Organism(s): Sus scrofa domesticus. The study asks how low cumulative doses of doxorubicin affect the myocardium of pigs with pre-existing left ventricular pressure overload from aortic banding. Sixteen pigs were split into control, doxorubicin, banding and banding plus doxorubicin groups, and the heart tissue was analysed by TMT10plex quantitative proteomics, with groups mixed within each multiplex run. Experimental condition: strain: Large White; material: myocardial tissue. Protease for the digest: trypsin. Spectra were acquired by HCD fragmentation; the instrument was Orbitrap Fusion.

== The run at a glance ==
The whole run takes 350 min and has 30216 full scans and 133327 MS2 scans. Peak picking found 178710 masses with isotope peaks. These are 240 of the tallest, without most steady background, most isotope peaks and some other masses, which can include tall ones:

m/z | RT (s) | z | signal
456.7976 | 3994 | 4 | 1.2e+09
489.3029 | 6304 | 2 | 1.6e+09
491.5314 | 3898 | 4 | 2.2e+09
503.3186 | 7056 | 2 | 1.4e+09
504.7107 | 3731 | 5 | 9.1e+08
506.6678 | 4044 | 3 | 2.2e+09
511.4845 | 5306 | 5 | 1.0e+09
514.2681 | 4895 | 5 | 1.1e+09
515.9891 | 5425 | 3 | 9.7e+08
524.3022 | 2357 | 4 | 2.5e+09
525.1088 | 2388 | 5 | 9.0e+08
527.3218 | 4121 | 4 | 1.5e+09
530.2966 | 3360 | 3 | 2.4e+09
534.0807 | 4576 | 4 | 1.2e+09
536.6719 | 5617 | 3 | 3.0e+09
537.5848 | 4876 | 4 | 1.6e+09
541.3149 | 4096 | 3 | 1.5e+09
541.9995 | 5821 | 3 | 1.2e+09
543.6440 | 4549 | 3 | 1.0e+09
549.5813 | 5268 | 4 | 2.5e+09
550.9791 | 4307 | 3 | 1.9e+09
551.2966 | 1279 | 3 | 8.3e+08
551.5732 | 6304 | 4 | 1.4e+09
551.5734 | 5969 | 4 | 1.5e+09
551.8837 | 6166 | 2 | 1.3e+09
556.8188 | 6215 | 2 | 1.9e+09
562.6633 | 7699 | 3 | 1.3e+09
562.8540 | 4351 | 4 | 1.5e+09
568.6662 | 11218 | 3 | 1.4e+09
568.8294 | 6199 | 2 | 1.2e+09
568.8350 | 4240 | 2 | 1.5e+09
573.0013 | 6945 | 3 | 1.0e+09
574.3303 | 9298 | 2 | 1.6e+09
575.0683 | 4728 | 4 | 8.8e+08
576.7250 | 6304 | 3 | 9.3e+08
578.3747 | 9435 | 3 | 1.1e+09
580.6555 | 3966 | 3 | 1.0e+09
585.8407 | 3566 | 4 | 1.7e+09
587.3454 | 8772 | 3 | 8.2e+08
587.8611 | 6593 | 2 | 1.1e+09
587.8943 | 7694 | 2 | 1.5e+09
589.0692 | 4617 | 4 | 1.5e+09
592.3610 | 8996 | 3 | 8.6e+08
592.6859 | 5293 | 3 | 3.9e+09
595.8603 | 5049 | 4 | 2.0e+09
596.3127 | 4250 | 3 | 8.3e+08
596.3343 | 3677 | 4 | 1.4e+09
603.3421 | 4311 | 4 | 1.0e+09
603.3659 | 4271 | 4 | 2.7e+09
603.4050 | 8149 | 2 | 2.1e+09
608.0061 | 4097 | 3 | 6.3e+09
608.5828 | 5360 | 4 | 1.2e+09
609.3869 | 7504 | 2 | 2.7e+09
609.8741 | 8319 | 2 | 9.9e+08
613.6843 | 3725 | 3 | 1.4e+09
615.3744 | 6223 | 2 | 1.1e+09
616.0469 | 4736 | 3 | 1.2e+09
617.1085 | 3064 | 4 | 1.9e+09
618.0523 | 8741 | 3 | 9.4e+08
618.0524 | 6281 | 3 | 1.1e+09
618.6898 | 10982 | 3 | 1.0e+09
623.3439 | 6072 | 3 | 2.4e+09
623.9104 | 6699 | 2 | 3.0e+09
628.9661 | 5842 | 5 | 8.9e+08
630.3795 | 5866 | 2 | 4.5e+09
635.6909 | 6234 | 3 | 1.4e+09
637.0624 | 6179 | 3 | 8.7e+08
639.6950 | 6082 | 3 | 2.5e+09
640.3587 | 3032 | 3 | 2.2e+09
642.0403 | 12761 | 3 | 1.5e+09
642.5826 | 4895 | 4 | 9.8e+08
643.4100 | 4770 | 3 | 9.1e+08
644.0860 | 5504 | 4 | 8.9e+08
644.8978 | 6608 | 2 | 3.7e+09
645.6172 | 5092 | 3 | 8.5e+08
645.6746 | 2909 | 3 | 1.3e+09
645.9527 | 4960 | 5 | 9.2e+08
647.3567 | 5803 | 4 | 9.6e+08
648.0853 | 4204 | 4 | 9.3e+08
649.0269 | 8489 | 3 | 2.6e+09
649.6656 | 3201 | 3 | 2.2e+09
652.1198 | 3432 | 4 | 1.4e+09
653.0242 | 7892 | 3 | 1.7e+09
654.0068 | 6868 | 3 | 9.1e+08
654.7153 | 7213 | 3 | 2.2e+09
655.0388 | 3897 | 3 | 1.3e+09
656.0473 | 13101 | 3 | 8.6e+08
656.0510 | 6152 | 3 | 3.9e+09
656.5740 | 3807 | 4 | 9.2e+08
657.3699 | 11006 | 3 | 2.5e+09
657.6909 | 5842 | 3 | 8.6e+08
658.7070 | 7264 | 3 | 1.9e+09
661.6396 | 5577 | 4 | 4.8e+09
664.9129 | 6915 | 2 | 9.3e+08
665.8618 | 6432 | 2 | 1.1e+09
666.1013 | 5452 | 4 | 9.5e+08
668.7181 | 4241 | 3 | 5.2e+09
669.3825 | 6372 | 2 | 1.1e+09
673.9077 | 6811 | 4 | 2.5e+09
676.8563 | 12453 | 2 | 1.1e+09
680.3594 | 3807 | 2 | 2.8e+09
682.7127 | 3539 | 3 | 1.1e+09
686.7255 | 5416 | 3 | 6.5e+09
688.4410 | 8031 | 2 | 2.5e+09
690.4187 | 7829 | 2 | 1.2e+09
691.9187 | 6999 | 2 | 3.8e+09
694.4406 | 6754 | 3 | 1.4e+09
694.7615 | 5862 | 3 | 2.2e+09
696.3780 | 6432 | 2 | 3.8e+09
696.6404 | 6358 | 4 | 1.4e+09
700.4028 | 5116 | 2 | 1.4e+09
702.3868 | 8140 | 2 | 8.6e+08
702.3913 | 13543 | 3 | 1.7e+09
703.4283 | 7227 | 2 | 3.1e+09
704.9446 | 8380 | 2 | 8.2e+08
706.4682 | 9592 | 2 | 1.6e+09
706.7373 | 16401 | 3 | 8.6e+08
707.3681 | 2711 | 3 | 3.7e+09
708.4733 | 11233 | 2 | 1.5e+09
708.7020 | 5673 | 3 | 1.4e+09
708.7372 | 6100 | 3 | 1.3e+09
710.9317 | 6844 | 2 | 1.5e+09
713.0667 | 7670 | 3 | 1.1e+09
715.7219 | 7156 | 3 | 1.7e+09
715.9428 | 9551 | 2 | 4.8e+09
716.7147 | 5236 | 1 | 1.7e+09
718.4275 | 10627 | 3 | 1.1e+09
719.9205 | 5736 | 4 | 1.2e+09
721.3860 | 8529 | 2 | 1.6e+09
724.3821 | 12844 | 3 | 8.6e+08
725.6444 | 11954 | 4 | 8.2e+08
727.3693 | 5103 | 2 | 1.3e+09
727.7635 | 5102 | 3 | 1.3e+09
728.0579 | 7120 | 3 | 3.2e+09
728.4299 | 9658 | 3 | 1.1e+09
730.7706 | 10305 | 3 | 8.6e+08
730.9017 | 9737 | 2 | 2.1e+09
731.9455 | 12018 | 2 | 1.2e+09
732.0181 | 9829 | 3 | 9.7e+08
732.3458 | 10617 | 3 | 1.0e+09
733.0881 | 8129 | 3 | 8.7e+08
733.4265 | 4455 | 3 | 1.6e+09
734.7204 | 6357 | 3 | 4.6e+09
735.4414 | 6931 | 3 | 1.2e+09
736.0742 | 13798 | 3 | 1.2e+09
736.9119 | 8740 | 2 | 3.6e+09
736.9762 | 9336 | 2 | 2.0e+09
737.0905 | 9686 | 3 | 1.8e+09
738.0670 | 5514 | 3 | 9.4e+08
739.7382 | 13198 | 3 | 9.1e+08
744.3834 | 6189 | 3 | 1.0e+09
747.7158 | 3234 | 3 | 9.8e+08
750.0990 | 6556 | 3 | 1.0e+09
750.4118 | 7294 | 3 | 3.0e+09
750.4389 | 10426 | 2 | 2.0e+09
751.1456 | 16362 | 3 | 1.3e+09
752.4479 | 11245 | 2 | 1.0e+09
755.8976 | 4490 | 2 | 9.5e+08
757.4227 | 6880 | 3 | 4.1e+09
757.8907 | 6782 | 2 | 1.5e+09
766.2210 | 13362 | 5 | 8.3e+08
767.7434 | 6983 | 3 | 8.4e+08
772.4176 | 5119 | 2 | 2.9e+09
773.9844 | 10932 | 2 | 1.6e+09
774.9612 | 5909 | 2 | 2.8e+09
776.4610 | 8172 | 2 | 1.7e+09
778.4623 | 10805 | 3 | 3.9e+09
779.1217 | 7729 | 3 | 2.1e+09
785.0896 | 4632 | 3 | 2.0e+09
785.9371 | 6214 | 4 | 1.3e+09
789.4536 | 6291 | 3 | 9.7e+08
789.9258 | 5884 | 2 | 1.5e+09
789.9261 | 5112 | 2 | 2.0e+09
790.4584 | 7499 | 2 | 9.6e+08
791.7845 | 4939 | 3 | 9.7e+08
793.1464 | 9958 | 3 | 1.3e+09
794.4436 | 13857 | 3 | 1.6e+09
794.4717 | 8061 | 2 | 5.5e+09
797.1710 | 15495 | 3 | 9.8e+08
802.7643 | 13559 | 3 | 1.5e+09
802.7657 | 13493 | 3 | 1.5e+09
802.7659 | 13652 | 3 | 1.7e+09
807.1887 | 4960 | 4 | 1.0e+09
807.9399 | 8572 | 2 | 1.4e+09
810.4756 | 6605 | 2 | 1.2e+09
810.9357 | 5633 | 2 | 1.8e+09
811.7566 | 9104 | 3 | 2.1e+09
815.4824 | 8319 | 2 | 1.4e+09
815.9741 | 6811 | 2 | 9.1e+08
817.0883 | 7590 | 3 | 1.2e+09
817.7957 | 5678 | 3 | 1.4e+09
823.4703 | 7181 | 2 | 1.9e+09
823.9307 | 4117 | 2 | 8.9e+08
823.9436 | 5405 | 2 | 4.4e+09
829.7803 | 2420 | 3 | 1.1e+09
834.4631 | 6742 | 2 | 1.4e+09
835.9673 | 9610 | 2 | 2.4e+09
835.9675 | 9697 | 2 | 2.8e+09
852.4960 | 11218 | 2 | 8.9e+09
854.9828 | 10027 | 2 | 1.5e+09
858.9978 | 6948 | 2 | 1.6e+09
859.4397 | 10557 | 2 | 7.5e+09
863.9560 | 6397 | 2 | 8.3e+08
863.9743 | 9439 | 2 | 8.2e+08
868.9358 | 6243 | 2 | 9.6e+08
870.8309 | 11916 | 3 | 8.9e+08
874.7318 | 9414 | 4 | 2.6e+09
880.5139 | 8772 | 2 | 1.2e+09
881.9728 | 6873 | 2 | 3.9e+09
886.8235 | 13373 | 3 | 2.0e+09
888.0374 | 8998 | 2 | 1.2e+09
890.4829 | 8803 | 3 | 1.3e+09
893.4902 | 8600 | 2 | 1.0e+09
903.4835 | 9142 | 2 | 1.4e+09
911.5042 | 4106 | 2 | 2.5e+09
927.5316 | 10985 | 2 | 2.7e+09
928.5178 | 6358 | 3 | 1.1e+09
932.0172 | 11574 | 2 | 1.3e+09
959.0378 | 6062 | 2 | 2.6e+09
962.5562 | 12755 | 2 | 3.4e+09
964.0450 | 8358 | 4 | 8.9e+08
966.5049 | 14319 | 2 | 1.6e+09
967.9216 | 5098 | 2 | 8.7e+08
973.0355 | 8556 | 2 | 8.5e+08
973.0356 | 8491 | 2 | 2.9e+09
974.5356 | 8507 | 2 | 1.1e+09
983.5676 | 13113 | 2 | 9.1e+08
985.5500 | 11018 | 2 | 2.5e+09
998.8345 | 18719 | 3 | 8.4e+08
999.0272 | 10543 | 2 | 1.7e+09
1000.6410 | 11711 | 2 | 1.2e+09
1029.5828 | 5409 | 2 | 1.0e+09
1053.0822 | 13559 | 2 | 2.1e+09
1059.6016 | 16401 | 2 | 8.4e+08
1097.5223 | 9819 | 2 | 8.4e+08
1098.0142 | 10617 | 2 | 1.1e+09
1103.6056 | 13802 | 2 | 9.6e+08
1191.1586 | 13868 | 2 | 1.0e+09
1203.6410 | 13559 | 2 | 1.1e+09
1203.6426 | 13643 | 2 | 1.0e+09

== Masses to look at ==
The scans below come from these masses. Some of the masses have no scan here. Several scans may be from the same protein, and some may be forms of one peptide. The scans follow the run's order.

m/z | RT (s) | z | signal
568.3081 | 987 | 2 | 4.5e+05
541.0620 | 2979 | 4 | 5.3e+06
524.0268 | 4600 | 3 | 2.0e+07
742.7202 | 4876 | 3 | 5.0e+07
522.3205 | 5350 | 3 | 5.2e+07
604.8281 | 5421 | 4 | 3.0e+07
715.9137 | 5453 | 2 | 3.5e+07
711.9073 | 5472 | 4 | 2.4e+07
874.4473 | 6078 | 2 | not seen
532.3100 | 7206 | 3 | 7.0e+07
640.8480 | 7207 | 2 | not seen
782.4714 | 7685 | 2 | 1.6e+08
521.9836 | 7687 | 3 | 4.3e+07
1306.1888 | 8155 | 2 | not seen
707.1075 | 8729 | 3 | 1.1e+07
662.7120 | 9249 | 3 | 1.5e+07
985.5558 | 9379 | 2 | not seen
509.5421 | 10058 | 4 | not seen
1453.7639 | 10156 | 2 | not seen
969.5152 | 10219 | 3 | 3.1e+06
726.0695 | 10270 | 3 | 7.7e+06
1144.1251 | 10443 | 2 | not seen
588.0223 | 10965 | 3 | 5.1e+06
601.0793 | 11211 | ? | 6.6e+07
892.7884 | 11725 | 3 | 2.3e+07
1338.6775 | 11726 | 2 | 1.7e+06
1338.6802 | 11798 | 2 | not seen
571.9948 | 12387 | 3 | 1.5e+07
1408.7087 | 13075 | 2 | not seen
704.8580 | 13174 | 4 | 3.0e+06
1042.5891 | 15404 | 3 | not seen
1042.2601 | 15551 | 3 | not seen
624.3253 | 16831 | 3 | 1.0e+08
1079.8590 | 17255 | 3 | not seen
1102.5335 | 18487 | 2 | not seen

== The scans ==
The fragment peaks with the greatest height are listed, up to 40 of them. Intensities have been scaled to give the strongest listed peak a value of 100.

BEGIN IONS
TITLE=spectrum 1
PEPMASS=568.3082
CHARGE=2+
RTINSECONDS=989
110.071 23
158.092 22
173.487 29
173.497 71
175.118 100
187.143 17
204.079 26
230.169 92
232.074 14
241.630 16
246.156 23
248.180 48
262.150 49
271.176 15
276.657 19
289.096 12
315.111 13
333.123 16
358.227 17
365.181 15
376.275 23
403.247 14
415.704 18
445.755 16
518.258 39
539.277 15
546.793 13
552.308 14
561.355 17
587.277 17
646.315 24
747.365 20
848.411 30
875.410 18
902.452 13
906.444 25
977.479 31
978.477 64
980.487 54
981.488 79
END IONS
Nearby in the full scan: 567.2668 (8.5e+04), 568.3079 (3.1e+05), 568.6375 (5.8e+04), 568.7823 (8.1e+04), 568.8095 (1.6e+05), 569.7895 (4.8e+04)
Putative peptide: [TMT6plex]-GAC[Carbamidomethyl]QTTLR, 99%
Ions assigned:
m/z 175.118: y1
m/z 358.227: b2
m/z 518.258: b3
m/z 646.315: b4
m/z 747.365: b5
m/z 848.411: b6
m/z 158.092: y1-NH3
m/z 271.176: y2-NH3
m/z 230.169: intact tag

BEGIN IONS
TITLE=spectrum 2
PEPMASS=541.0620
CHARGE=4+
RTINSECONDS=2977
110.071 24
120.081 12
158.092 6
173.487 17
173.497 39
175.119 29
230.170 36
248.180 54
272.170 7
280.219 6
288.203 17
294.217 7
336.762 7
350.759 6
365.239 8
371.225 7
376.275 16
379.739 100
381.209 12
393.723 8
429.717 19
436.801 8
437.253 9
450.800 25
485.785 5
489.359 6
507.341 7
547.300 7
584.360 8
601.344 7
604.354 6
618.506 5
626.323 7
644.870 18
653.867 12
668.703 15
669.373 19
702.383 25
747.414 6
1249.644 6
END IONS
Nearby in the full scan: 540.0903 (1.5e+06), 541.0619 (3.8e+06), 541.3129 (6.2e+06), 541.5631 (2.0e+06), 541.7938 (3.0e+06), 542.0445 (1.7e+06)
Putative peptide: [TMT6plex]-K[TMT6plex]IAELC[Carbamidomethyl]DDPK[TMT6plex]ER, 99%
Ions assigned:
m/z 175.119: y1
m/z 379.739: y4²⁺
m/z 437.253: y5²⁺
m/z 294.217: b1²⁺
m/z 350.759: b2²⁺
m/z 450.800: b4²⁺
m/z 507.341: b5²⁺
m/z 644.870: b7²⁺
m/z 702.383: b8²⁺
m/z 158.092: y1-NH3
m/z 371.225: y4-NH3²⁺
m/z 584.360: int(PK[TMT6plex]E)
m/z 230.170: intact tag

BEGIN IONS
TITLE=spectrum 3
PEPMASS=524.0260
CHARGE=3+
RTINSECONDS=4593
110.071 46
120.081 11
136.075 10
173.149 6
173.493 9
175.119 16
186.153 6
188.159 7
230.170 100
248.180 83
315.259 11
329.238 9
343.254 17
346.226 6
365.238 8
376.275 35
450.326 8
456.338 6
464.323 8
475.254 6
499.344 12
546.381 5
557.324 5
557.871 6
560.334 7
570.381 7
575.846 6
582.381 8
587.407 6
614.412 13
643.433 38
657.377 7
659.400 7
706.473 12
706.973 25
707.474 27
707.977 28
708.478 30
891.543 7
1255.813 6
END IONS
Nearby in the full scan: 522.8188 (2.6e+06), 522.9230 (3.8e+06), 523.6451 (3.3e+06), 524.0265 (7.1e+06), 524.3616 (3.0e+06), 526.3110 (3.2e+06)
Putative peptide: [TMT6plex]-ILNK[TMT6plex]PGLK[TMT6plex], 99%
Ions assigned:
m/z 376.275: y1
m/z 546.381: y3
m/z 643.433: y4
m/z 557.871: y6²⁺
m/z 614.412: y7²⁺
m/z 343.254: b1
m/z 456.338: b2
m/z 570.381: b3
m/z 464.323: b4²⁺
m/z 315.259: a1
m/z 230.170: intact tag

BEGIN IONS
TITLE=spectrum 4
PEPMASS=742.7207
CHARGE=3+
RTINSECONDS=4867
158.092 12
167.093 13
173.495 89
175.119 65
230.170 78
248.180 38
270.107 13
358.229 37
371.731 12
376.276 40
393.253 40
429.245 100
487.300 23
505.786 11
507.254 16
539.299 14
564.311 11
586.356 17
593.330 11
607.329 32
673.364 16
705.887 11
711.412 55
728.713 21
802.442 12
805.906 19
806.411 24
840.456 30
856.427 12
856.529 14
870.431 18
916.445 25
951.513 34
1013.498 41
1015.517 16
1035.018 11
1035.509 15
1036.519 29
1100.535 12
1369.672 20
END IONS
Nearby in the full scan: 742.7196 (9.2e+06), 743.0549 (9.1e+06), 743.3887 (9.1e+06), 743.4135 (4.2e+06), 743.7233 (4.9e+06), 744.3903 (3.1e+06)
Putative peptide: [TMT6plex]-GWLRDPTASPGDAGEQAIR, 99%
Ions assigned:
m/z 175.119: y1
m/z 487.300: y4
m/z 673.364: y6
m/z 916.445: y9
m/z 1013.498: y10
m/z 507.254: y10²⁺
m/z 1100.535: y11
m/z 1369.672: y14
m/z 586.356: b3
m/z 371.731: b4²⁺
m/z 429.245: b5²⁺
m/z 607.329: b9²⁺
m/z 805.906: b14²⁺
m/z 870.431: b15²⁺
m/z 158.092: y1-NH3
m/z 840.456: b5-NH3
m/z 270.107: int(PGD)
m/z 230.170: intact tag
m/z 806.411: b14²⁺ 13C

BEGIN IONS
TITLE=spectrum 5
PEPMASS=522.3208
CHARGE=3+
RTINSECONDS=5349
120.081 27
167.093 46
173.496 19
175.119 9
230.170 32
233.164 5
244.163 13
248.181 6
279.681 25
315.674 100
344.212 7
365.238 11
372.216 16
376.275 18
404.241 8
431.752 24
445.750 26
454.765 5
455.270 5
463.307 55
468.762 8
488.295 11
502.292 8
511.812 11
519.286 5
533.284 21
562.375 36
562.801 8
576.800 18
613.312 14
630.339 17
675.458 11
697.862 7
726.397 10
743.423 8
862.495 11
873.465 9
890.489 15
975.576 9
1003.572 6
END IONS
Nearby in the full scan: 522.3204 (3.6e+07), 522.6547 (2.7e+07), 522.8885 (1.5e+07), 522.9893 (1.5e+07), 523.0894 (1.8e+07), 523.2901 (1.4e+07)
Putative peptide: [TMT6plex]-REDLFIVSK[TMT6plex], 99%
Ions assigned:
m/z 376.275: y1
m/z 463.307: y2
m/z 562.375: y3
m/z 675.458: y4
m/z 630.339: b3
m/z 315.674: b3²⁺
m/z 743.423: b4
m/z 372.216: b4²⁺
m/z 890.489: b5
m/z 445.750: b5²⁺
m/z 1003.572: b6
m/z 502.292: b6²⁺
m/z 613.312: b3-NH3
m/z 726.397: b4-NH3
m/z 873.465: b5-NH3
m/z 862.495: a5
m/z 975.576: a6
m/z 120.081: immonium F
m/z 230.170: intact tag

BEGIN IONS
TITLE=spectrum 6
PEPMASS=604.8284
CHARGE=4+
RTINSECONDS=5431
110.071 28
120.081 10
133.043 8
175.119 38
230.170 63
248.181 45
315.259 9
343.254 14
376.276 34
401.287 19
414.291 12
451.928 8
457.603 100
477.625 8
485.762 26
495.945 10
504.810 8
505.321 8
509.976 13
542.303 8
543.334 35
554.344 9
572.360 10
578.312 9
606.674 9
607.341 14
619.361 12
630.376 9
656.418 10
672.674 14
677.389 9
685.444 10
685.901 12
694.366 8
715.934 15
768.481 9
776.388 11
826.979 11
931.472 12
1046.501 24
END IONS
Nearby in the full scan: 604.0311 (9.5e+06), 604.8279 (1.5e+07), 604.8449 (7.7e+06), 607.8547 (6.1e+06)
Putative peptide: [TMT6plex]-IAELC[Carbamidomethyl]DDPK[TMT6plex]ERDDILR, 99%
Ions assigned:
m/z 175.119: y1
m/z 401.287: y3
m/z 685.901: y9²⁺
m/z 457.603: y9³⁺
m/z 495.945: y10³⁺
m/z 343.254: b1
m/z 414.291: b2
m/z 543.334: b3
m/z 656.418: b4
m/z 931.472: b6
m/z 1046.501: b7
m/z 672.674: b13³⁺
m/z 677.389: y9-NH3²⁺
m/z 315.259: a1
m/z 133.043: immonium C(cam)
m/z 230.170: intact tag

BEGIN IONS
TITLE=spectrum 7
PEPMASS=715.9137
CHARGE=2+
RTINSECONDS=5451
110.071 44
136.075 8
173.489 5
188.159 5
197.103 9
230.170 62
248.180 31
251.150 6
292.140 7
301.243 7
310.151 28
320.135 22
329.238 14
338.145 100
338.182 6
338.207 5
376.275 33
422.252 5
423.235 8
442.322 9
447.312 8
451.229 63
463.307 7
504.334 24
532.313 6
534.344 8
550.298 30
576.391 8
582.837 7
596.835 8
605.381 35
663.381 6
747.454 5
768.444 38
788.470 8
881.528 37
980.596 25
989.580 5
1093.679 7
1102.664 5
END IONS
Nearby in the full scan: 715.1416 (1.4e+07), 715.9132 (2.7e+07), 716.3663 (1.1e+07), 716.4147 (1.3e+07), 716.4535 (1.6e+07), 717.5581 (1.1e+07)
Putative peptide: [Acetyl]-ASHLVLYTGAK[TMT6plex], 99%
Ions assigned:
m/z 376.275: y1
m/z 447.312: y2
m/z 504.334: y3
m/z 605.381: y4
m/z 768.444: y5
m/z 881.528: y6
m/z 980.596: y7
m/z 1093.679: y8
m/z 338.145: b3
m/z 451.229: b4
m/z 550.298: b5
m/z 663.381: b6
m/z 320.135: b3-H2O
m/z 310.151: a3
m/z 423.235: a4
m/z 251.150: int(HL)
m/z 338.182: int(SHL)
m/z 110.071: immonium H
m/z 136.075: immonium Y
m/z 230.170: intact tag
Looks chimeric with: [TMT6plex]-VIIENVGTK[TMT6plex] (2+, m/z 715.95): b2 442.322, y3 534.344, y5 747.454, y7 989.580, y8 1102.664

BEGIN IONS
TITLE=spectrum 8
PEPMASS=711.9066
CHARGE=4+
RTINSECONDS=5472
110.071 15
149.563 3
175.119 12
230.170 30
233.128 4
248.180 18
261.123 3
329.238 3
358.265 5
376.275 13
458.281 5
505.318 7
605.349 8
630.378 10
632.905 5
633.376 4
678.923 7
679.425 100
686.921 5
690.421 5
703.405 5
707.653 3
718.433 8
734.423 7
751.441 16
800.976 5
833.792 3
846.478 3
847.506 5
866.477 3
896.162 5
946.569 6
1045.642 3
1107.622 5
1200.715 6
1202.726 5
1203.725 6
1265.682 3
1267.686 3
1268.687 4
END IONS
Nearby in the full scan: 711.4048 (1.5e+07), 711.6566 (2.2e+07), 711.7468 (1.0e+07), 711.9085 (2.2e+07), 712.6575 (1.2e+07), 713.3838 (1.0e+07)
Putative peptide: [TMT6plex]-YK[TMT6plex]PAVNQIEVHPYLTQEK[TMT6plex], 90%
Ions assigned:
m/z 376.275: y1
m/z 505.318: y2
m/z 633.376: y3
m/z 734.423: y4
m/z 847.506: y5
m/z 1107.622: y7
m/z 630.378: b7²⁺
m/z 686.921: b8²⁺
m/z 751.441: b9²⁺
m/z 800.976: b10²⁺
m/z 358.265: y1-H2O
m/z 707.653: prec-NH3⁴⁺
m/z 110.071: immonium H
m/z 230.170: intact tag

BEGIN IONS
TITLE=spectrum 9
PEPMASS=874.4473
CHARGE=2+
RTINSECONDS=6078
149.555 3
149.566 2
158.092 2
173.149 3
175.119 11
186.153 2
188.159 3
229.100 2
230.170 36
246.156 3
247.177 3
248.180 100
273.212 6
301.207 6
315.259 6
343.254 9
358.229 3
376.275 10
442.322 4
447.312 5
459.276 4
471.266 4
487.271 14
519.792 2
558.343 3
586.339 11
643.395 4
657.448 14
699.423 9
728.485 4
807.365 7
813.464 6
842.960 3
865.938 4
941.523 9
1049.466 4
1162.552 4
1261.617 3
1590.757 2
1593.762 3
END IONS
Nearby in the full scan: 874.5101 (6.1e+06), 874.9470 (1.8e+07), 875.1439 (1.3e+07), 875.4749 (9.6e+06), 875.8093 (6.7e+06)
Putative peptide: [TMT6plex]-AGEVINQPMMMAAR, 99%
Ions assigned:
m/z 175.119: y1
m/z 246.156: y2
m/z 807.365: y7
m/z 1049.466: y9
m/z 1162.552: y10
m/z 1261.617: y11
m/z 301.207: b1
m/z 358.229: b2
m/z 487.271: b3
m/z 586.339: b4
m/z 699.423: b5
m/z 813.464: b6
m/z 941.523: b7
m/z 158.092: y1-NH3
m/z 273.212: a1
m/z 459.276: a3
m/z 558.343: a4
m/z 865.938: prec-NH3²⁺
m/z 230.170: intact tag

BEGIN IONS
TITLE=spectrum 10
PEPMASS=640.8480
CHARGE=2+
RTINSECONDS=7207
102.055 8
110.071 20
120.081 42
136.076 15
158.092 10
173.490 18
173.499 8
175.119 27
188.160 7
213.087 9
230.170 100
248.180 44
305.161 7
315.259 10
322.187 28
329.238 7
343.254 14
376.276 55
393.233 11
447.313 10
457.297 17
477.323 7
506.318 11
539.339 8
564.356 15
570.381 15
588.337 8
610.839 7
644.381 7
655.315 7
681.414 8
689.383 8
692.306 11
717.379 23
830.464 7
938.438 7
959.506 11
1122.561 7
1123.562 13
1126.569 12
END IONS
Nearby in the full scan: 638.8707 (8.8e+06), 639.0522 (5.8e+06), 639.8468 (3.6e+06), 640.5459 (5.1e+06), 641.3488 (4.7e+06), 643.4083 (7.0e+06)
Putative peptide: [TMT6plex]-LMNEIEFR, 98%
Ions assigned:
m/z 175.119: y1
m/z 322.187: y2
m/z 938.438: y7
m/z 343.254: b1
m/z 588.337: b3
m/z 717.379: b4
m/z 830.464: b5
m/z 959.506: b6
m/z 158.092: y1-NH3
m/z 305.161: y2-NH3
m/z 315.259: a1
m/z 689.383: a4
m/z 102.055: immonium E
m/z 120.081: immonium F
m/z 230.170: intact tag

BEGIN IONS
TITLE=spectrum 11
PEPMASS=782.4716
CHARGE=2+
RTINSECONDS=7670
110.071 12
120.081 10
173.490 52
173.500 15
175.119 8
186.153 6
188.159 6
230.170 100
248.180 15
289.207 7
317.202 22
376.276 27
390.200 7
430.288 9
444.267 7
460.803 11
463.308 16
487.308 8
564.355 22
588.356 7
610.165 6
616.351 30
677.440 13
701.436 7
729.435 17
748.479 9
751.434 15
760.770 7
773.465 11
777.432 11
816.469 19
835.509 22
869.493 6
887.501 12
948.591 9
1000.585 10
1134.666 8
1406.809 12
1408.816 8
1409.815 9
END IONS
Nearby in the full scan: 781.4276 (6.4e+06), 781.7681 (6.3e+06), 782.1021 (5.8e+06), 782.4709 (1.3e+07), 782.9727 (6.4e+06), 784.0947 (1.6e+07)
Putative peptide: [TMT6plex]-SLGEISALTSK[TMT6plex], 99%
Ions assigned:
m/z 376.276: y1
m/z 463.308: y2
m/z 564.355: y3
m/z 677.440: y4
m/z 748.479: y5
m/z 835.509: y6
m/z 948.591: y7
m/z 1134.666: y9
m/z 317.202: b1
m/z 430.288: b2
m/z 487.308: b3
m/z 616.351: b4
m/z 729.435: b5
m/z 816.469: b6
m/z 887.501: b7
m/z 1000.585: b8
m/z 869.493: b7-H2O
m/z 289.207: a1
m/z 588.356: a4
m/z 701.436: a5
m/z 773.465: prec-H2O²⁺
m/z 230.170: intact tag

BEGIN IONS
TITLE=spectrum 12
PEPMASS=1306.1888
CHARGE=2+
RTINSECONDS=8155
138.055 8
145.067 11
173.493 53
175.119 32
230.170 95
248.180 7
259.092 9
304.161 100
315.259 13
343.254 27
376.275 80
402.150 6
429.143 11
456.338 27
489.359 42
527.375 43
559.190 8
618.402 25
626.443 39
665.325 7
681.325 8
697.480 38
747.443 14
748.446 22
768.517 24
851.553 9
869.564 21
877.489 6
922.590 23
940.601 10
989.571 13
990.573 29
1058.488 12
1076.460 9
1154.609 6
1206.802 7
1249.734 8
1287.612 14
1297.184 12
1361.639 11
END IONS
Putative peptide: [TMT6plex]-LLAVAATAPPDAPNREEVFDER via the M+1 peak, 99%
Ions assigned:
m/z 175.119: y1
m/z 304.161: y2
m/z 665.325: y5
m/z 1361.639: y11
m/z 681.325: y11²⁺
m/z 343.254: b1
m/z 456.338: b2
m/z 527.375: b3
m/z 626.443: b4
m/z 697.480: b5
m/z 768.517: b6
m/z 869.564: b7
m/z 940.601: b8
m/z 1249.734: b11
m/z 851.553: b7-H2O
m/z 922.590: b8-H2O
m/z 315.259: a1
m/z 1297.184: prec-NH3²⁺
m/z 259.092: int(EE)
m/z 230.170: intact tag

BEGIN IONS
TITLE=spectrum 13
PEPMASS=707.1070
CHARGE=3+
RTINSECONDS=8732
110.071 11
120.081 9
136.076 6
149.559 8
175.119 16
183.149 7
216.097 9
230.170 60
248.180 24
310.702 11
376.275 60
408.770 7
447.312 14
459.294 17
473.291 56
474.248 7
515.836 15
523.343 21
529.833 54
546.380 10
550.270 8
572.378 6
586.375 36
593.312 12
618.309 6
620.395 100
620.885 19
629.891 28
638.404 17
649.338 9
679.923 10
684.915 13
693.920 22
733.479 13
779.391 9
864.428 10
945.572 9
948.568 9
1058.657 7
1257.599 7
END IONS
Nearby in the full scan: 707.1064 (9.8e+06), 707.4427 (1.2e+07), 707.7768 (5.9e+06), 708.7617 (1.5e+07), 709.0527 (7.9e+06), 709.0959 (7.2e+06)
Putative peptide: [TMT6plex]-K[TMT6plex]TQELLSQLPFK[TMT6plex], 99%
Ions assigned:
m/z 376.275: y1
m/z 523.343: y2
m/z 620.395: y3
m/z 310.702: y3²⁺
m/z 733.479: y4
m/z 948.568: y6
m/z 408.770: b3²⁺
m/z 945.572: b4
m/z 473.291: b4²⁺
m/z 1058.657: b5
m/z 529.833: b5²⁺
m/z 586.375: b6²⁺
m/z 629.891: b7²⁺
m/z 693.920: b8²⁺
m/z 620.885: b7-H2O²⁺
m/z 684.915: b8-H2O²⁺
m/z 216.097: int(SQ)
m/z 120.081: immonium F
m/z 230.170: intact tag

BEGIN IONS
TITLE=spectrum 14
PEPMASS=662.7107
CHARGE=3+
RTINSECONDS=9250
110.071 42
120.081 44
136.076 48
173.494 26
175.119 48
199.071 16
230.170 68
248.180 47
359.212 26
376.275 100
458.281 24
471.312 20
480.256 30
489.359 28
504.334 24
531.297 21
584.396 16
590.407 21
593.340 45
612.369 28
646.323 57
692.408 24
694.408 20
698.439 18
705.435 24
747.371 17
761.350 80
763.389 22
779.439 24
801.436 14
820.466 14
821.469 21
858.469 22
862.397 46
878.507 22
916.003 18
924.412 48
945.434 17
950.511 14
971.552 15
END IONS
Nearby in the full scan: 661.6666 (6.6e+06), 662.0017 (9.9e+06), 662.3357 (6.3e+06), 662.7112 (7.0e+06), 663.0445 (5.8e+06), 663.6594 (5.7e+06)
Putative peptide: [TMT6plex]-QLLNC[Carbamidomethyl]LHVITLYNR, 99%
Ions assigned:
m/z 175.119: y1
m/z 779.439: y6
m/z 878.507: y7
m/z 471.312: b2
m/z 584.396: b3
m/z 698.439: b4
m/z 858.469: b5
m/z 971.552: b6
m/z 110.071: immonium H
m/z 136.076: immonium Y
m/z 230.170: intact tag
Looks chimeric with: [TMT6plex]-ETADTDTAEQVIASFR (3+, m/z 661.67): y4 480.256, b3 531.297, y5 593.340, b4 646.323, y6 692.408, b5 747.371, y7 820.466, b6 862.397

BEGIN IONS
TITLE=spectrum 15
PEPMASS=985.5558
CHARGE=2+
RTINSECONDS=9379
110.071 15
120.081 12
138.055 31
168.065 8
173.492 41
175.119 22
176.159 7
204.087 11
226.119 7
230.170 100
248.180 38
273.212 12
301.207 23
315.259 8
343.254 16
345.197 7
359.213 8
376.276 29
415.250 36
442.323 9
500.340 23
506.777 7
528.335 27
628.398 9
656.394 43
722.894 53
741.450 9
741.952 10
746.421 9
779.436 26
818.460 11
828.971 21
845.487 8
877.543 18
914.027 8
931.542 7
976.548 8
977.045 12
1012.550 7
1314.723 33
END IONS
Putative peptide: [TMT6plex]-ANIQPQMLVAGATSIAR, 99%
Ions assigned:
m/z 175.119: y1
m/z 746.421: y8
m/z 845.487: y9
m/z 1314.723: y13
m/z 301.207: b1
m/z 415.250: b2
m/z 528.335: b3
m/z 656.394: b4
m/z 1012.550: b7
m/z 273.212: a1
m/z 500.340: a3
m/z 628.398: a4
m/z 976.548: prec-H2O²⁺
m/z 977.045: prec-NH3²⁺
m/z 230.170: intact tag

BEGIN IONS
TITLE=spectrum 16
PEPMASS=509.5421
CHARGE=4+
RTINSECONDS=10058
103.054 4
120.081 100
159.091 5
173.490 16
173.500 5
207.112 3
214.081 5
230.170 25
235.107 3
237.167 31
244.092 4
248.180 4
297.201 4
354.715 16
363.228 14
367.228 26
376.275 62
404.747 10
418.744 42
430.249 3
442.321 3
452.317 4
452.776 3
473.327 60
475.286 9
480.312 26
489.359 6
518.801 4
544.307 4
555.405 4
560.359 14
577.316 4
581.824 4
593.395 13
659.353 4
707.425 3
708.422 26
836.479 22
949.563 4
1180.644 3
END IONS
Putative peptide: [TMT6plex]-HIIDQLSSGFFSPK[TMT6plex] via the M+1 peak, 99%
Ions assigned:
m/z 376.275: y1
m/z 473.327: y2
m/z 237.167: y2²⁺
m/z 560.359: y3
m/z 707.425: y4
m/z 367.228: b1
m/z 480.312: b2
m/z 593.395: b3
m/z 297.201: b3²⁺
m/z 708.422: b4
m/z 354.715: b4²⁺
m/z 836.479: b5
m/z 418.744: b5²⁺
m/z 949.563: b6
m/z 475.286: b6²⁺
m/z 518.801: b7²⁺
m/z 1180.644: b9
m/z 581.824: b9-H2O²⁺
m/z 452.317: a2
m/z 207.112: int(FS-CO)
m/z 235.107: int(FS)
m/z 244.092: int(DQ)
m/z 120.081: immonium F
m/z 230.170: intact tag

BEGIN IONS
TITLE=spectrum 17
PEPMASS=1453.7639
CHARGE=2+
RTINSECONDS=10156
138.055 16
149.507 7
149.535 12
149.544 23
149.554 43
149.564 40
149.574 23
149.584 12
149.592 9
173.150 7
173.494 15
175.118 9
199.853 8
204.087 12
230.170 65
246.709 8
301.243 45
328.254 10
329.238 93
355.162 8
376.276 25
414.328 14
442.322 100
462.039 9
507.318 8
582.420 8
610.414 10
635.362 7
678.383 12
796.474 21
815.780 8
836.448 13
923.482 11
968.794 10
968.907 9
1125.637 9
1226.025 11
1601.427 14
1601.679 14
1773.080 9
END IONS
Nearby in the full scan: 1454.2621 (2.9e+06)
Putative peptide: [TMT6plex]-VIPAADLSEQISTAGTEASGTGNMK[TMT6plex], 90%
Ions assigned:
m/z 376.276: y1
m/z 507.318: y2
m/z 678.383: y4
m/z 836.448: y6
m/z 923.482: y7
m/z 329.238: b1
m/z 442.322: b2
m/z 610.414: b4
m/z 796.474: b6
m/z 1125.637: b9
m/z 301.243: a1
m/z 414.328: a2
m/z 582.420: a4
m/z 355.162: int(PAAD)
m/z 230.170: intact tag

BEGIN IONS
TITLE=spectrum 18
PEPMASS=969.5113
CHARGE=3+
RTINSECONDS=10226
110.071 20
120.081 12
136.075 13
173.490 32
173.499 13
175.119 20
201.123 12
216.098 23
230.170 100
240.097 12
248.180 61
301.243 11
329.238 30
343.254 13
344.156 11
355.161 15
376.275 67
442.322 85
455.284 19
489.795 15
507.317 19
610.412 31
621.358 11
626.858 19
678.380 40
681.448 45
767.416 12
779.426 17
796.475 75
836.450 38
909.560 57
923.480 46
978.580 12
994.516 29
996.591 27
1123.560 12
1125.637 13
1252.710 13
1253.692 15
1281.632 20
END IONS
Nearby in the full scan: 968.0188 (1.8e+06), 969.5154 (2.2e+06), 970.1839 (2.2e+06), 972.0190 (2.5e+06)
The same neutral mass as scan 17, in a different charge state. The peaks in common include that scan's b4, b6, b9, y1, y2, y4, y6 and y7.
Putative peptide: [TMT6plex]-VIPAADLSEQISTAGTEASGTGNMK[TMT6plex], 99%
Ions assigned:
m/z 376.275: y1
m/z 507.317: y2
m/z 621.358: y3
m/z 678.380: y4
m/z 779.426: y5
m/z 836.450: y6
m/z 923.480: y7
m/z 994.516: y8
m/z 1123.560: y9
m/z 1281.632: y11
m/z 329.238: b1
m/z 442.322: b2
m/z 610.412: b4
m/z 681.448: b5
m/z 796.475: b6
m/z 909.560: b7
m/z 996.591: b8
m/z 1125.637: b9
m/z 1253.692: b10
m/z 978.580: b8-H2O
m/z 301.243: a1
m/z 201.123: int(LS)
m/z 216.098: int(ASG)
m/z 355.161: int(PAAD)
m/z 230.170: intact tag

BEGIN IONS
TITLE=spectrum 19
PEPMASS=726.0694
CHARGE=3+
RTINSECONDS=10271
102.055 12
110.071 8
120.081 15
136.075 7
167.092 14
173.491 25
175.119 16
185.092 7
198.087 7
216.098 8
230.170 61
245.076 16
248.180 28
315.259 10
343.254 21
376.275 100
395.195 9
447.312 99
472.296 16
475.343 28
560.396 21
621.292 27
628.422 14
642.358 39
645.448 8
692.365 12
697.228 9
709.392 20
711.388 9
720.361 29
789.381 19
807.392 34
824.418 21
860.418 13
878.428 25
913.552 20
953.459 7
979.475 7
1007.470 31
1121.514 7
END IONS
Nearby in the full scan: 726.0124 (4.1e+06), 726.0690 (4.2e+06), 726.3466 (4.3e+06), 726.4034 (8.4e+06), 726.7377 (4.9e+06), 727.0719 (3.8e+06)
Putative peptide: [TMT6plex]-LITAIGDVVNH[Carbamidomethyl]DPVVGDR, 35%; or none of these, 65%
Ions assigned:
m/z 175.119: y1
m/z 642.358: y6
m/z 343.254: b1
m/z 628.422: b4
m/z 913.552: b7
m/z 315.259: a1
m/z 110.071: immonium H
m/z 230.170: intact tag

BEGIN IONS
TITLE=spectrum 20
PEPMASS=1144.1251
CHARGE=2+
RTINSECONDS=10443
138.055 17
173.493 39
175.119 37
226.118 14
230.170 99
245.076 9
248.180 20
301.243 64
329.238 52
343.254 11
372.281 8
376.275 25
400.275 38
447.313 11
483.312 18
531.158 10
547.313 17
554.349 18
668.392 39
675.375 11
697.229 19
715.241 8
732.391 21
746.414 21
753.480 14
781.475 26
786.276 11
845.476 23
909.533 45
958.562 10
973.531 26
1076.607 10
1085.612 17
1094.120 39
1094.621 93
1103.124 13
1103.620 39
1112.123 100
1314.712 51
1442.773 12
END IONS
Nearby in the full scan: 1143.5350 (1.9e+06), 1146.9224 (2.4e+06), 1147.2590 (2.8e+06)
Compared with scan 15, this peptide measures about 317.14 Da heavier. The peaks in common include scan 15's y1, y8 and y13. Shifted by that mass: scan 15's b2 to 732.391 (b5 here), b3 to 845.476 (b6 here), b4 to 973.531 (b7 here).
Putative peptide: [TMT6plex]-VAM[Oxidation]ANIQPQMLVAGATSIAR, 99%
Ions assigned:
m/z 175.119: y1
m/z 675.375: y7
m/z 746.414: y8
m/z 958.562: y10
m/z 1314.712: y13
m/z 329.238: b1
m/z 400.275: b2
m/z 547.313: b3
m/z 732.391: b5
m/z 845.476: b6
m/z 973.531: b7
m/z 1442.773: b11
m/z 483.312: b3-CH4SO
m/z 554.349: b4-CH4SO
m/z 668.392: b5-CH4SO
m/z 781.475: b6-CH4SO
m/z 909.533: b7-CH4SO
m/z 301.243: a1
m/z 372.281: a2
m/z 1112.123: prec-CH4SO²⁺
m/z 230.170: intact tag

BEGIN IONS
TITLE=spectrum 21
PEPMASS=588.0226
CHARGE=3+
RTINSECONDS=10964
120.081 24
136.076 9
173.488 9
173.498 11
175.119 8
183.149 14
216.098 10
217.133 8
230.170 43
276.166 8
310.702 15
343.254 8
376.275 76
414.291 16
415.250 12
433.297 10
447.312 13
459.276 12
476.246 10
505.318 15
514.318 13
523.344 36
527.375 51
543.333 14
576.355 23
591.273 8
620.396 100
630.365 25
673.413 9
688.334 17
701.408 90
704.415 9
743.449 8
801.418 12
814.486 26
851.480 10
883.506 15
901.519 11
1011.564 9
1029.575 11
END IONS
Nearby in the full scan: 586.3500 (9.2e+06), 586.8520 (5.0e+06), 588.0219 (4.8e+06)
Compared with scan 13, the neutral mass is about 357.25 Da lighter. Recurring here: scan 13's y1, y2, y3 and y3²⁺. Moved by the same mass: that scan's b5 to 701.408 (b4 here).
Putative peptide: [TMT6plex]-TQELLSQLPFK[TMT6plex], 99%
Ions assigned:
m/z 376.275: y1
m/z 523.344: y2
m/z 620.396: y3
m/z 310.702: y3²⁺
m/z 459.276: b2
m/z 701.408: b4
m/z 814.486: b5
m/z 901.519: b6
m/z 1029.575: b7
m/z 883.506: b6-H2O
m/z 1011.564: b7-H2O
m/z 216.098: int(SQ)
m/z 120.081: immonium F
m/z 230.170: intact tag

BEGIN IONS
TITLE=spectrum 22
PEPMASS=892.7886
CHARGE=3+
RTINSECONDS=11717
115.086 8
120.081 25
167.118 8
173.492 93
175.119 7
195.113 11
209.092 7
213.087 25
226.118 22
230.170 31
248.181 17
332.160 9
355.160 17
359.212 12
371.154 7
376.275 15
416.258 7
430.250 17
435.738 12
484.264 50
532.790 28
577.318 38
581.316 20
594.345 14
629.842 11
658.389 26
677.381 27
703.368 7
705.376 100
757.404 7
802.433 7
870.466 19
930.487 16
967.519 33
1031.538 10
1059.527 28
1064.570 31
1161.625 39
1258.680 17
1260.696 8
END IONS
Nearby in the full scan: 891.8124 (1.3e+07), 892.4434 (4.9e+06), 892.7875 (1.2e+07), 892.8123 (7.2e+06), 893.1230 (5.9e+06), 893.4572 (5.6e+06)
Putative peptide: [TMT6plex]-EAFQPQEPDFPPPPPDLEQLR, 99%
Ions assigned:
m/z 175.119: y1
m/z 416.258: y3
m/z 658.389: y5
m/z 870.466: y7
m/z 435.738: y7²⁺
m/z 967.519: y8
m/z 484.264: y8²⁺
m/z 1064.570: y9
m/z 532.790: y9²⁺
m/z 1161.625: y10
m/z 581.316: y10²⁺
m/z 1258.680: y11
m/z 629.842: y11²⁺
m/z 359.212: b1
m/z 430.250: b2
m/z 577.318: b3
m/z 705.376: b4
m/z 802.433: b5
m/z 930.487: b6
m/z 1059.527: b7
m/z 677.381: a4
m/z 1031.538: a7
m/z 167.118: int(PP-CO)
m/z 195.113: int(PP)
m/z 213.087: int(PD)
m/z 226.118: int(QP)
m/z 355.160: int(PQE)
m/z 120.081: immonium F
m/z 230.170: intact tag

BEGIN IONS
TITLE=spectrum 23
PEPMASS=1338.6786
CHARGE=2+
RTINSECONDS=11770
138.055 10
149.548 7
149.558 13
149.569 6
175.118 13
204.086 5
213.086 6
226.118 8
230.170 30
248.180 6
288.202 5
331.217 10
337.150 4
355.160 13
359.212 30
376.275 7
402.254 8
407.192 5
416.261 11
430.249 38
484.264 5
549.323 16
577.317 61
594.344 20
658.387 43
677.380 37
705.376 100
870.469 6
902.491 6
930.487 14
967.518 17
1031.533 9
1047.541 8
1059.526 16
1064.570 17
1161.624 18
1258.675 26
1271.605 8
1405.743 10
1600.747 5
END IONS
The same neutral mass as scan 22, in a different charge state. Shared peaks include that scan's y1, y3, y5, y7, y8, y9, y10 and y11.
Putative peptide: [TMT6plex]-EAFQPQEPDFPPPPPDLEQLR, 99%
Ions assigned:
m/z 175.118: y1
m/z 288.202: y2
m/z 416.261: y3
m/z 658.387: y5
m/z 870.469: y7
m/z 967.518: y8
m/z 1064.570: y9
m/z 1161.624: y10
m/z 1258.675: y11
m/z 1405.743: y12
m/z 359.212: b1
m/z 430.249: b2
m/z 577.317: b3
m/z 705.376: b4
m/z 930.487: b6
m/z 1059.526: b7
m/z 1271.605: b9
m/z 1047.541: y9-NH3
m/z 331.217: a1
m/z 402.254: a2
m/z 549.323: a3
m/z 677.380: a4
m/z 902.491: a6
m/z 1031.533: a7
m/z 213.086: int(PD)
m/z 226.118: int(QP)
m/z 337.150: int(PQE-H2O)
m/z 355.160: int(PQE)
m/z 407.192: int(PPPD)
m/z 230.170: intact tag

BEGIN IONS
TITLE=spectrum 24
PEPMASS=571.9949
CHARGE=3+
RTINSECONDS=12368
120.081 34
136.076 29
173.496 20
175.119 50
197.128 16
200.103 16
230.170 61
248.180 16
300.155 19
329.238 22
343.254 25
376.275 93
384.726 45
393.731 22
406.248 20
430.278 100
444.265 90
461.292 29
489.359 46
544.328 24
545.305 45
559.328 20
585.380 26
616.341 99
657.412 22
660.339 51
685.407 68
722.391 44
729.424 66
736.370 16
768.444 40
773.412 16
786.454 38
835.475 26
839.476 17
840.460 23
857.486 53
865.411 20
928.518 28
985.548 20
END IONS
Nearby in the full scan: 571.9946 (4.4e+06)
Putative peptide: [TMT6plex]-VDQLTAQLADLAAR, 99%
Ions assigned:
m/z 175.119: y1
m/z 430.278: y4
m/z 545.305: y5
m/z 616.341: y6
m/z 729.424: y7
m/z 928.518: y9
m/z 329.238: b1
m/z 444.265: b2
m/z 685.407: b4
m/z 786.454: b5
m/z 857.486: b6
m/z 985.548: b7
m/z 768.444: b5-H2O
m/z 839.476: b6-H2O
m/z 840.460: b6-NH3
m/z 544.328: a3
m/z 657.412: a4
m/z 200.103: int(AQ)
m/z 300.155: int(LAD)
m/z 230.170: intact tag

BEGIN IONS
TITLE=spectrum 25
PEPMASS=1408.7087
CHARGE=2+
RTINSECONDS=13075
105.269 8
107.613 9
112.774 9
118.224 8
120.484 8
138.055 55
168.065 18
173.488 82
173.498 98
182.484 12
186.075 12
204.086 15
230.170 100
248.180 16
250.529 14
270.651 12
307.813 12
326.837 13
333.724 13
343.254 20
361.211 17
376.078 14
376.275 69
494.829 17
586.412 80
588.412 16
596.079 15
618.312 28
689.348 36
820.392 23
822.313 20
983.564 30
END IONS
Putative peptide: [TMT6plex]-MQEAMTQEVSDVFSDTTTPIK[TMT6plex], 90%
Ions assigned:
m/z 376.275: y1
m/z 586.412: y3
m/z 361.211: b1
m/z 618.312: b3
m/z 689.348: b4
m/z 820.392: b5
m/z 230.170: intact tag

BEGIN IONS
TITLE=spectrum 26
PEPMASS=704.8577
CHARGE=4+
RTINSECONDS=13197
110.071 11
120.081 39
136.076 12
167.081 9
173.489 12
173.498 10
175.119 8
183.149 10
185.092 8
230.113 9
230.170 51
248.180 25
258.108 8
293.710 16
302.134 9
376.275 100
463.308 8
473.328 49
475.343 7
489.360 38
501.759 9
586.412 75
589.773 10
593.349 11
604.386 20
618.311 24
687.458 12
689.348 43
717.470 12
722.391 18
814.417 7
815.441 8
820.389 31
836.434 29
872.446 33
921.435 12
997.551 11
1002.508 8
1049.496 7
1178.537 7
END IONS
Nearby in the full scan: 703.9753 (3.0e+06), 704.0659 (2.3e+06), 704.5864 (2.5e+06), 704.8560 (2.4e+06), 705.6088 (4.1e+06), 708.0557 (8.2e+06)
Same neutral mass as scan 25, at another charge, but 2 min later. Shared peaks include that scan's b3, b4, b5, y1 and y3.
Putative peptide: [TMT6plex]-MQEAMTQEVSDVFSDTTTPIK[TMT6plex], 99%
Ions assigned:
m/z 376.275: y1
m/z 489.360: y2
m/z 586.412: y3
m/z 293.710: y3²⁺
m/z 687.458: y4
m/z 618.311: b3
m/z 689.348: b4
m/z 820.389: b5
m/z 921.435: b6
m/z 1049.496: b7
m/z 1178.537: b8
m/z 230.113: int(TQ)
m/z 258.108: int(QE)
m/z 302.134: int(VSD)
m/z 120.081: immonium F
m/z 230.170: intact tag

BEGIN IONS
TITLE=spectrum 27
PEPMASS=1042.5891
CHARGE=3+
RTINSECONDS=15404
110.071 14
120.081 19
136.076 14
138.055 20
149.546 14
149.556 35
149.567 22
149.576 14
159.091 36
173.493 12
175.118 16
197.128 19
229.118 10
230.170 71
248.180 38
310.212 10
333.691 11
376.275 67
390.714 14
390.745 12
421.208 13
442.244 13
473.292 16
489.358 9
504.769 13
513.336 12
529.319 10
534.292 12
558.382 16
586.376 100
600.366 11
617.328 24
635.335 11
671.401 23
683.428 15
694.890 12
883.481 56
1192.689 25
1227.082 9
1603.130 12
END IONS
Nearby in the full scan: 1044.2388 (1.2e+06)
Putative peptide: [TMT6plex]-VSGLPPPELTWLLN[Deamidated]GQPVLPDASHK[TMT6plex] via the M+1 peak, 75%; or [TMT6plex]-VSGLPPPELTWLLNGQPVLPDASHK[TMT6plex] via the M+2 peak, 10%; or none of these, 15%
Ions assigned, assuming the first:
m/z 376.275: y1
m/z 513.336: y2
m/z 600.366: y3
m/z 671.401: y4
m/z 883.481: y6
m/z 442.244: y6²⁺
m/z 1192.689: y9
m/z 473.292: b3
m/z 586.376: b4
m/z 683.428: b5
m/z 558.382: a4
m/z 197.128: int(PV)
m/z 229.118: int(LN[Deamidated])
m/z 310.212: int(PVL)
m/z 421.208: int(PPPE)
m/z 534.292: int(PPPEL)
m/z 635.335: int(PPPELT)
m/z 110.071: immonium H
m/z 159.091: immonium W
m/z 230.170: intact tag

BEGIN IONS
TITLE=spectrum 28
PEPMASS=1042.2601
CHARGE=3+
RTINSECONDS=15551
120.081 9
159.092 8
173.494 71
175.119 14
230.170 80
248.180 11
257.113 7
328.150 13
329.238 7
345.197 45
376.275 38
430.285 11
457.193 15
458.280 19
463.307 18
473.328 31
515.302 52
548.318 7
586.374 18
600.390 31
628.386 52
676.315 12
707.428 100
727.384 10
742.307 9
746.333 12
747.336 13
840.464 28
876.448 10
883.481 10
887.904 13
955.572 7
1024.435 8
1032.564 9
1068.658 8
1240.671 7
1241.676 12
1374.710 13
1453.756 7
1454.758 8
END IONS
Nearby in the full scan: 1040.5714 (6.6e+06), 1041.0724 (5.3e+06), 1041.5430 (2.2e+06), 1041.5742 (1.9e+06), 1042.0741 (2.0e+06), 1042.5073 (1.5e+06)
Putative peptide: [TMT6plex]-VSGLPPPELTWLLNGQPVLPDASHK[TMT6plex] via the M+1 peak, 60%; or none of these, 40%
Ions assigned:
m/z 376.275: y1
m/z 883.481: y6
m/z 548.318: y8²⁺
m/z 329.238: b1
m/z 586.374: b4
m/z 159.092: immonium W
m/z 230.170: intact tag

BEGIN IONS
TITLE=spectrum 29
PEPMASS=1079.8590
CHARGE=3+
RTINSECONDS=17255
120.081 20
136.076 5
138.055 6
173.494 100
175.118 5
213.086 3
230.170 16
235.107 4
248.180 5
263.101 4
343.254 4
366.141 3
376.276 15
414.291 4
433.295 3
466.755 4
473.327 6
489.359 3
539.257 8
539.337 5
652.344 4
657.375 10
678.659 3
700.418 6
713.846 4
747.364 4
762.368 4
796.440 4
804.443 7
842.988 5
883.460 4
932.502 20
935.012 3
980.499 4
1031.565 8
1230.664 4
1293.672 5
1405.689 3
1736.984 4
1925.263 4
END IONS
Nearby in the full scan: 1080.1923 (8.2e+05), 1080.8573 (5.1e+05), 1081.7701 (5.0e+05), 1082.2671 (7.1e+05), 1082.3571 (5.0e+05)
Putative peptide: [TMT6plex]-IAENFQVFDFELSPEDM[Oxidation]NTLLSYNR, 90%
Ions assigned:
m/z 175.118: y1
m/z 539.257: y4
m/z 652.344: y5
m/z 980.499: y8
m/z 343.254: b1
m/z 414.291: b2
m/z 657.375: b4
m/z 804.443: b5
m/z 932.502: b6
m/z 1031.565: b7
m/z 1293.672: b9
m/z 120.081: immonium F
m/z 136.076: immonium Y
m/z 230.170: intact tag

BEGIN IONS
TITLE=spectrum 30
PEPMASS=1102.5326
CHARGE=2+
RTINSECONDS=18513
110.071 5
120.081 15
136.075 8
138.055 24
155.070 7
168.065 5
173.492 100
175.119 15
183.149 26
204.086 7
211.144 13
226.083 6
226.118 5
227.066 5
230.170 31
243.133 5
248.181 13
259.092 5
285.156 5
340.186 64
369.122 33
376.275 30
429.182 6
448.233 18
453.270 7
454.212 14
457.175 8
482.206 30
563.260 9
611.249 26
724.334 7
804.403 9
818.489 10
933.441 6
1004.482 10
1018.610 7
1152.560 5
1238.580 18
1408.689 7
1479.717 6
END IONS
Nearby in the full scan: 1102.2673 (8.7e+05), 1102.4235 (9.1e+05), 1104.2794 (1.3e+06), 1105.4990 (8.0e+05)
Putative peptide: no reliable match

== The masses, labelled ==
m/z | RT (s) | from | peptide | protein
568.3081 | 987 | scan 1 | [TMT6plex]-GAC[Carbamidomethyl]QTTLR | AKR1B1
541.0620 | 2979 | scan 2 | [TMT6plex]-K[TMT6plex]IAELC[Carbamidomethyl]DDPK[TMT6plex]ER | VCL
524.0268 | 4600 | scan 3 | [TMT6plex]-ILNK[TMT6plex]PGLK[TMT6plex] | AKR1B1
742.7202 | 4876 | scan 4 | [TMT6plex]-GWLRDPTASPGDAGEQAIR | VCL
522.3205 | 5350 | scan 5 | [TMT6plex]-REDLFIVSK[TMT6plex] | AKR1B1 (or a close relative)
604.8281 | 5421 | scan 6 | [TMT6plex]-IAELC[Carbamidomethyl]DDPK[TMT6plex]ERDDILR | VCL
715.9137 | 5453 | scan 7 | [Acetyl]-ASHLVLYTGAK[TMT6plex] | AKR1B1
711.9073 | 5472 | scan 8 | [TMT6plex]-YK[TMT6plex]PAVNQIEVHPYLTQEK[TMT6plex] | AKR1B1
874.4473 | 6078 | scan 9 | [TMT6plex]-AGEVINQPMMMAAR | VCL
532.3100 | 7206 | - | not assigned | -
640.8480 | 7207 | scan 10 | [TMT6plex]-LMNEIEFR | MYPN
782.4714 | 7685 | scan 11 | [TMT6plex]-SLGEISALTSK[TMT6plex] | VCL
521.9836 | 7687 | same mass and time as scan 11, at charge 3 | [TMT6plex]-SLGEISALTSK[TMT6plex] | VCL
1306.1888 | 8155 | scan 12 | [TMT6plex]-LLAVAATAPPDAPNREEVFDER via the M+1 peak | VCL
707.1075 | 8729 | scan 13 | [TMT6plex]-K[TMT6plex]TQELLSQLPFK[TMT6plex] | GLRX
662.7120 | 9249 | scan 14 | [TMT6plex]-QLLNC[Carbamidomethyl]LHVITLYNR | Alpha-1,4 glucan phosphorylase (A0A8D0SYG6)
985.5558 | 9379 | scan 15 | [TMT6plex]-ANIQPQMLVAGATSIAR | VCL
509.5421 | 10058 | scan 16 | [TMT6plex]-HIIDQLSSGFFSPK[TMT6plex] via the M+1 peak | Alpha-1,4 glucan phosphorylase (A0A8D0SYG6)
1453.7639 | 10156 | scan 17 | [TMT6plex]-VIPAADLSEQISTAGTEASGTGNMK[TMT6plex] | Alpha-1,4 glucan phosphorylase (A0A8D0SYG6)
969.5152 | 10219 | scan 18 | [TMT6plex]-VIPAADLSEQISTAGTEASGTGNMK[TMT6plex] | Alpha-1,4 glucan phosphorylase (A0A8D0SYG6)
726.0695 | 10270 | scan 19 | [TMT6plex]-LITAIGDVVNH[Carbamidomethyl]DPVVGDR (only a guess) | Alpha-1,4 glucan phosphorylase (A0A8D0SYG6), if the peptide is right
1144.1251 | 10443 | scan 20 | [TMT6plex]-VAM[Oxidation]ANIQPQMLVAGATSIAR | VCL
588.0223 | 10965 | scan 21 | [TMT6plex]-TQELLSQLPFK[TMT6plex] | GLRX
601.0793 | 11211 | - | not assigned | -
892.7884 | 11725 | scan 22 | [TMT6plex]-EAFQPQEPDFPPPPPDLEQLR | VCL
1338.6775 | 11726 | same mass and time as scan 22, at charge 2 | [TMT6plex]-EAFQPQEPDFPPPPPDLEQLR | VCL
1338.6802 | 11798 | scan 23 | [TMT6plex]-EAFQPQEPDFPPPPPDLEQLR | VCL
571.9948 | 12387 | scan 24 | [TMT6plex]-VDQLTAQLADLAAR | VCL
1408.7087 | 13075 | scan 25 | [TMT6plex]-MQEAMTQEVSDVFSDTTTPIK[TMT6plex] | VCL
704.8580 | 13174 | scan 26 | [TMT6plex]-MQEAMTQEVSDVFSDTTTPIK[TMT6plex] | VCL
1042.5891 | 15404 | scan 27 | [TMT6plex]-VSGLPPPELTWLLN[Deamidated]GQPVLPDASHK[TMT6plex] via the M+1 peak (uncertain) | MYPN
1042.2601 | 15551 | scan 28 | [TMT6plex]-VSGLPPPELTWLLNGQPVLPDASHK[TMT6plex] via the M+1 peak (uncertain) | MYPN, if the peptide is right
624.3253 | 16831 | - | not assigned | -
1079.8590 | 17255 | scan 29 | [TMT6plex]-IAENFQVFDFELSPEDM[Oxidation]NTLLSYNR | AKR1B1
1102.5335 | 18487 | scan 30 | not assigned | -

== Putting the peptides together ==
- Scans 1, 3, 5, 7, 8 and 29: 6 peptides of Aldo-keto reductase family 1 member B1 (AKR1B1, P80276). These scans cover residues 2-12, 70-78, 91-98, 170-195 and 270-294 of its 316 residues. 1 of the peptides could also come from a close relative.
- Scans 2, 4, 6, 9, 11, 12, 15, 20, 22, 23, 24, 25 and 26: 11 peptides of Vinculin (VCL, P26234). These scans cover residues 283-301, 418-445, 549-562, 588-630, 740-759, 834-854 and 891-904 of its 1135 residues.
- Scans 10 and 27: 2 peptides of Myopalladin (MYPN, A0A8D0W447). These scans cover residues 912-919 and 1096-1120 of its 1320 residues. Scan 28 may belong here too.
- Scans 13 and 21: 2 peptides of Glutaredoxin-1 (GLRX, P12309). These scans cover residues 28-39 of its 106 residues.
- Scans 14, 16, 17 and 18: 3 peptides of Alpha-1,4 glucan phosphorylase (A0A8D0SYG6). These scans cover residues 583-596, 663-687 and 747-760 of its 848 residues. Scan 19 may belong here too.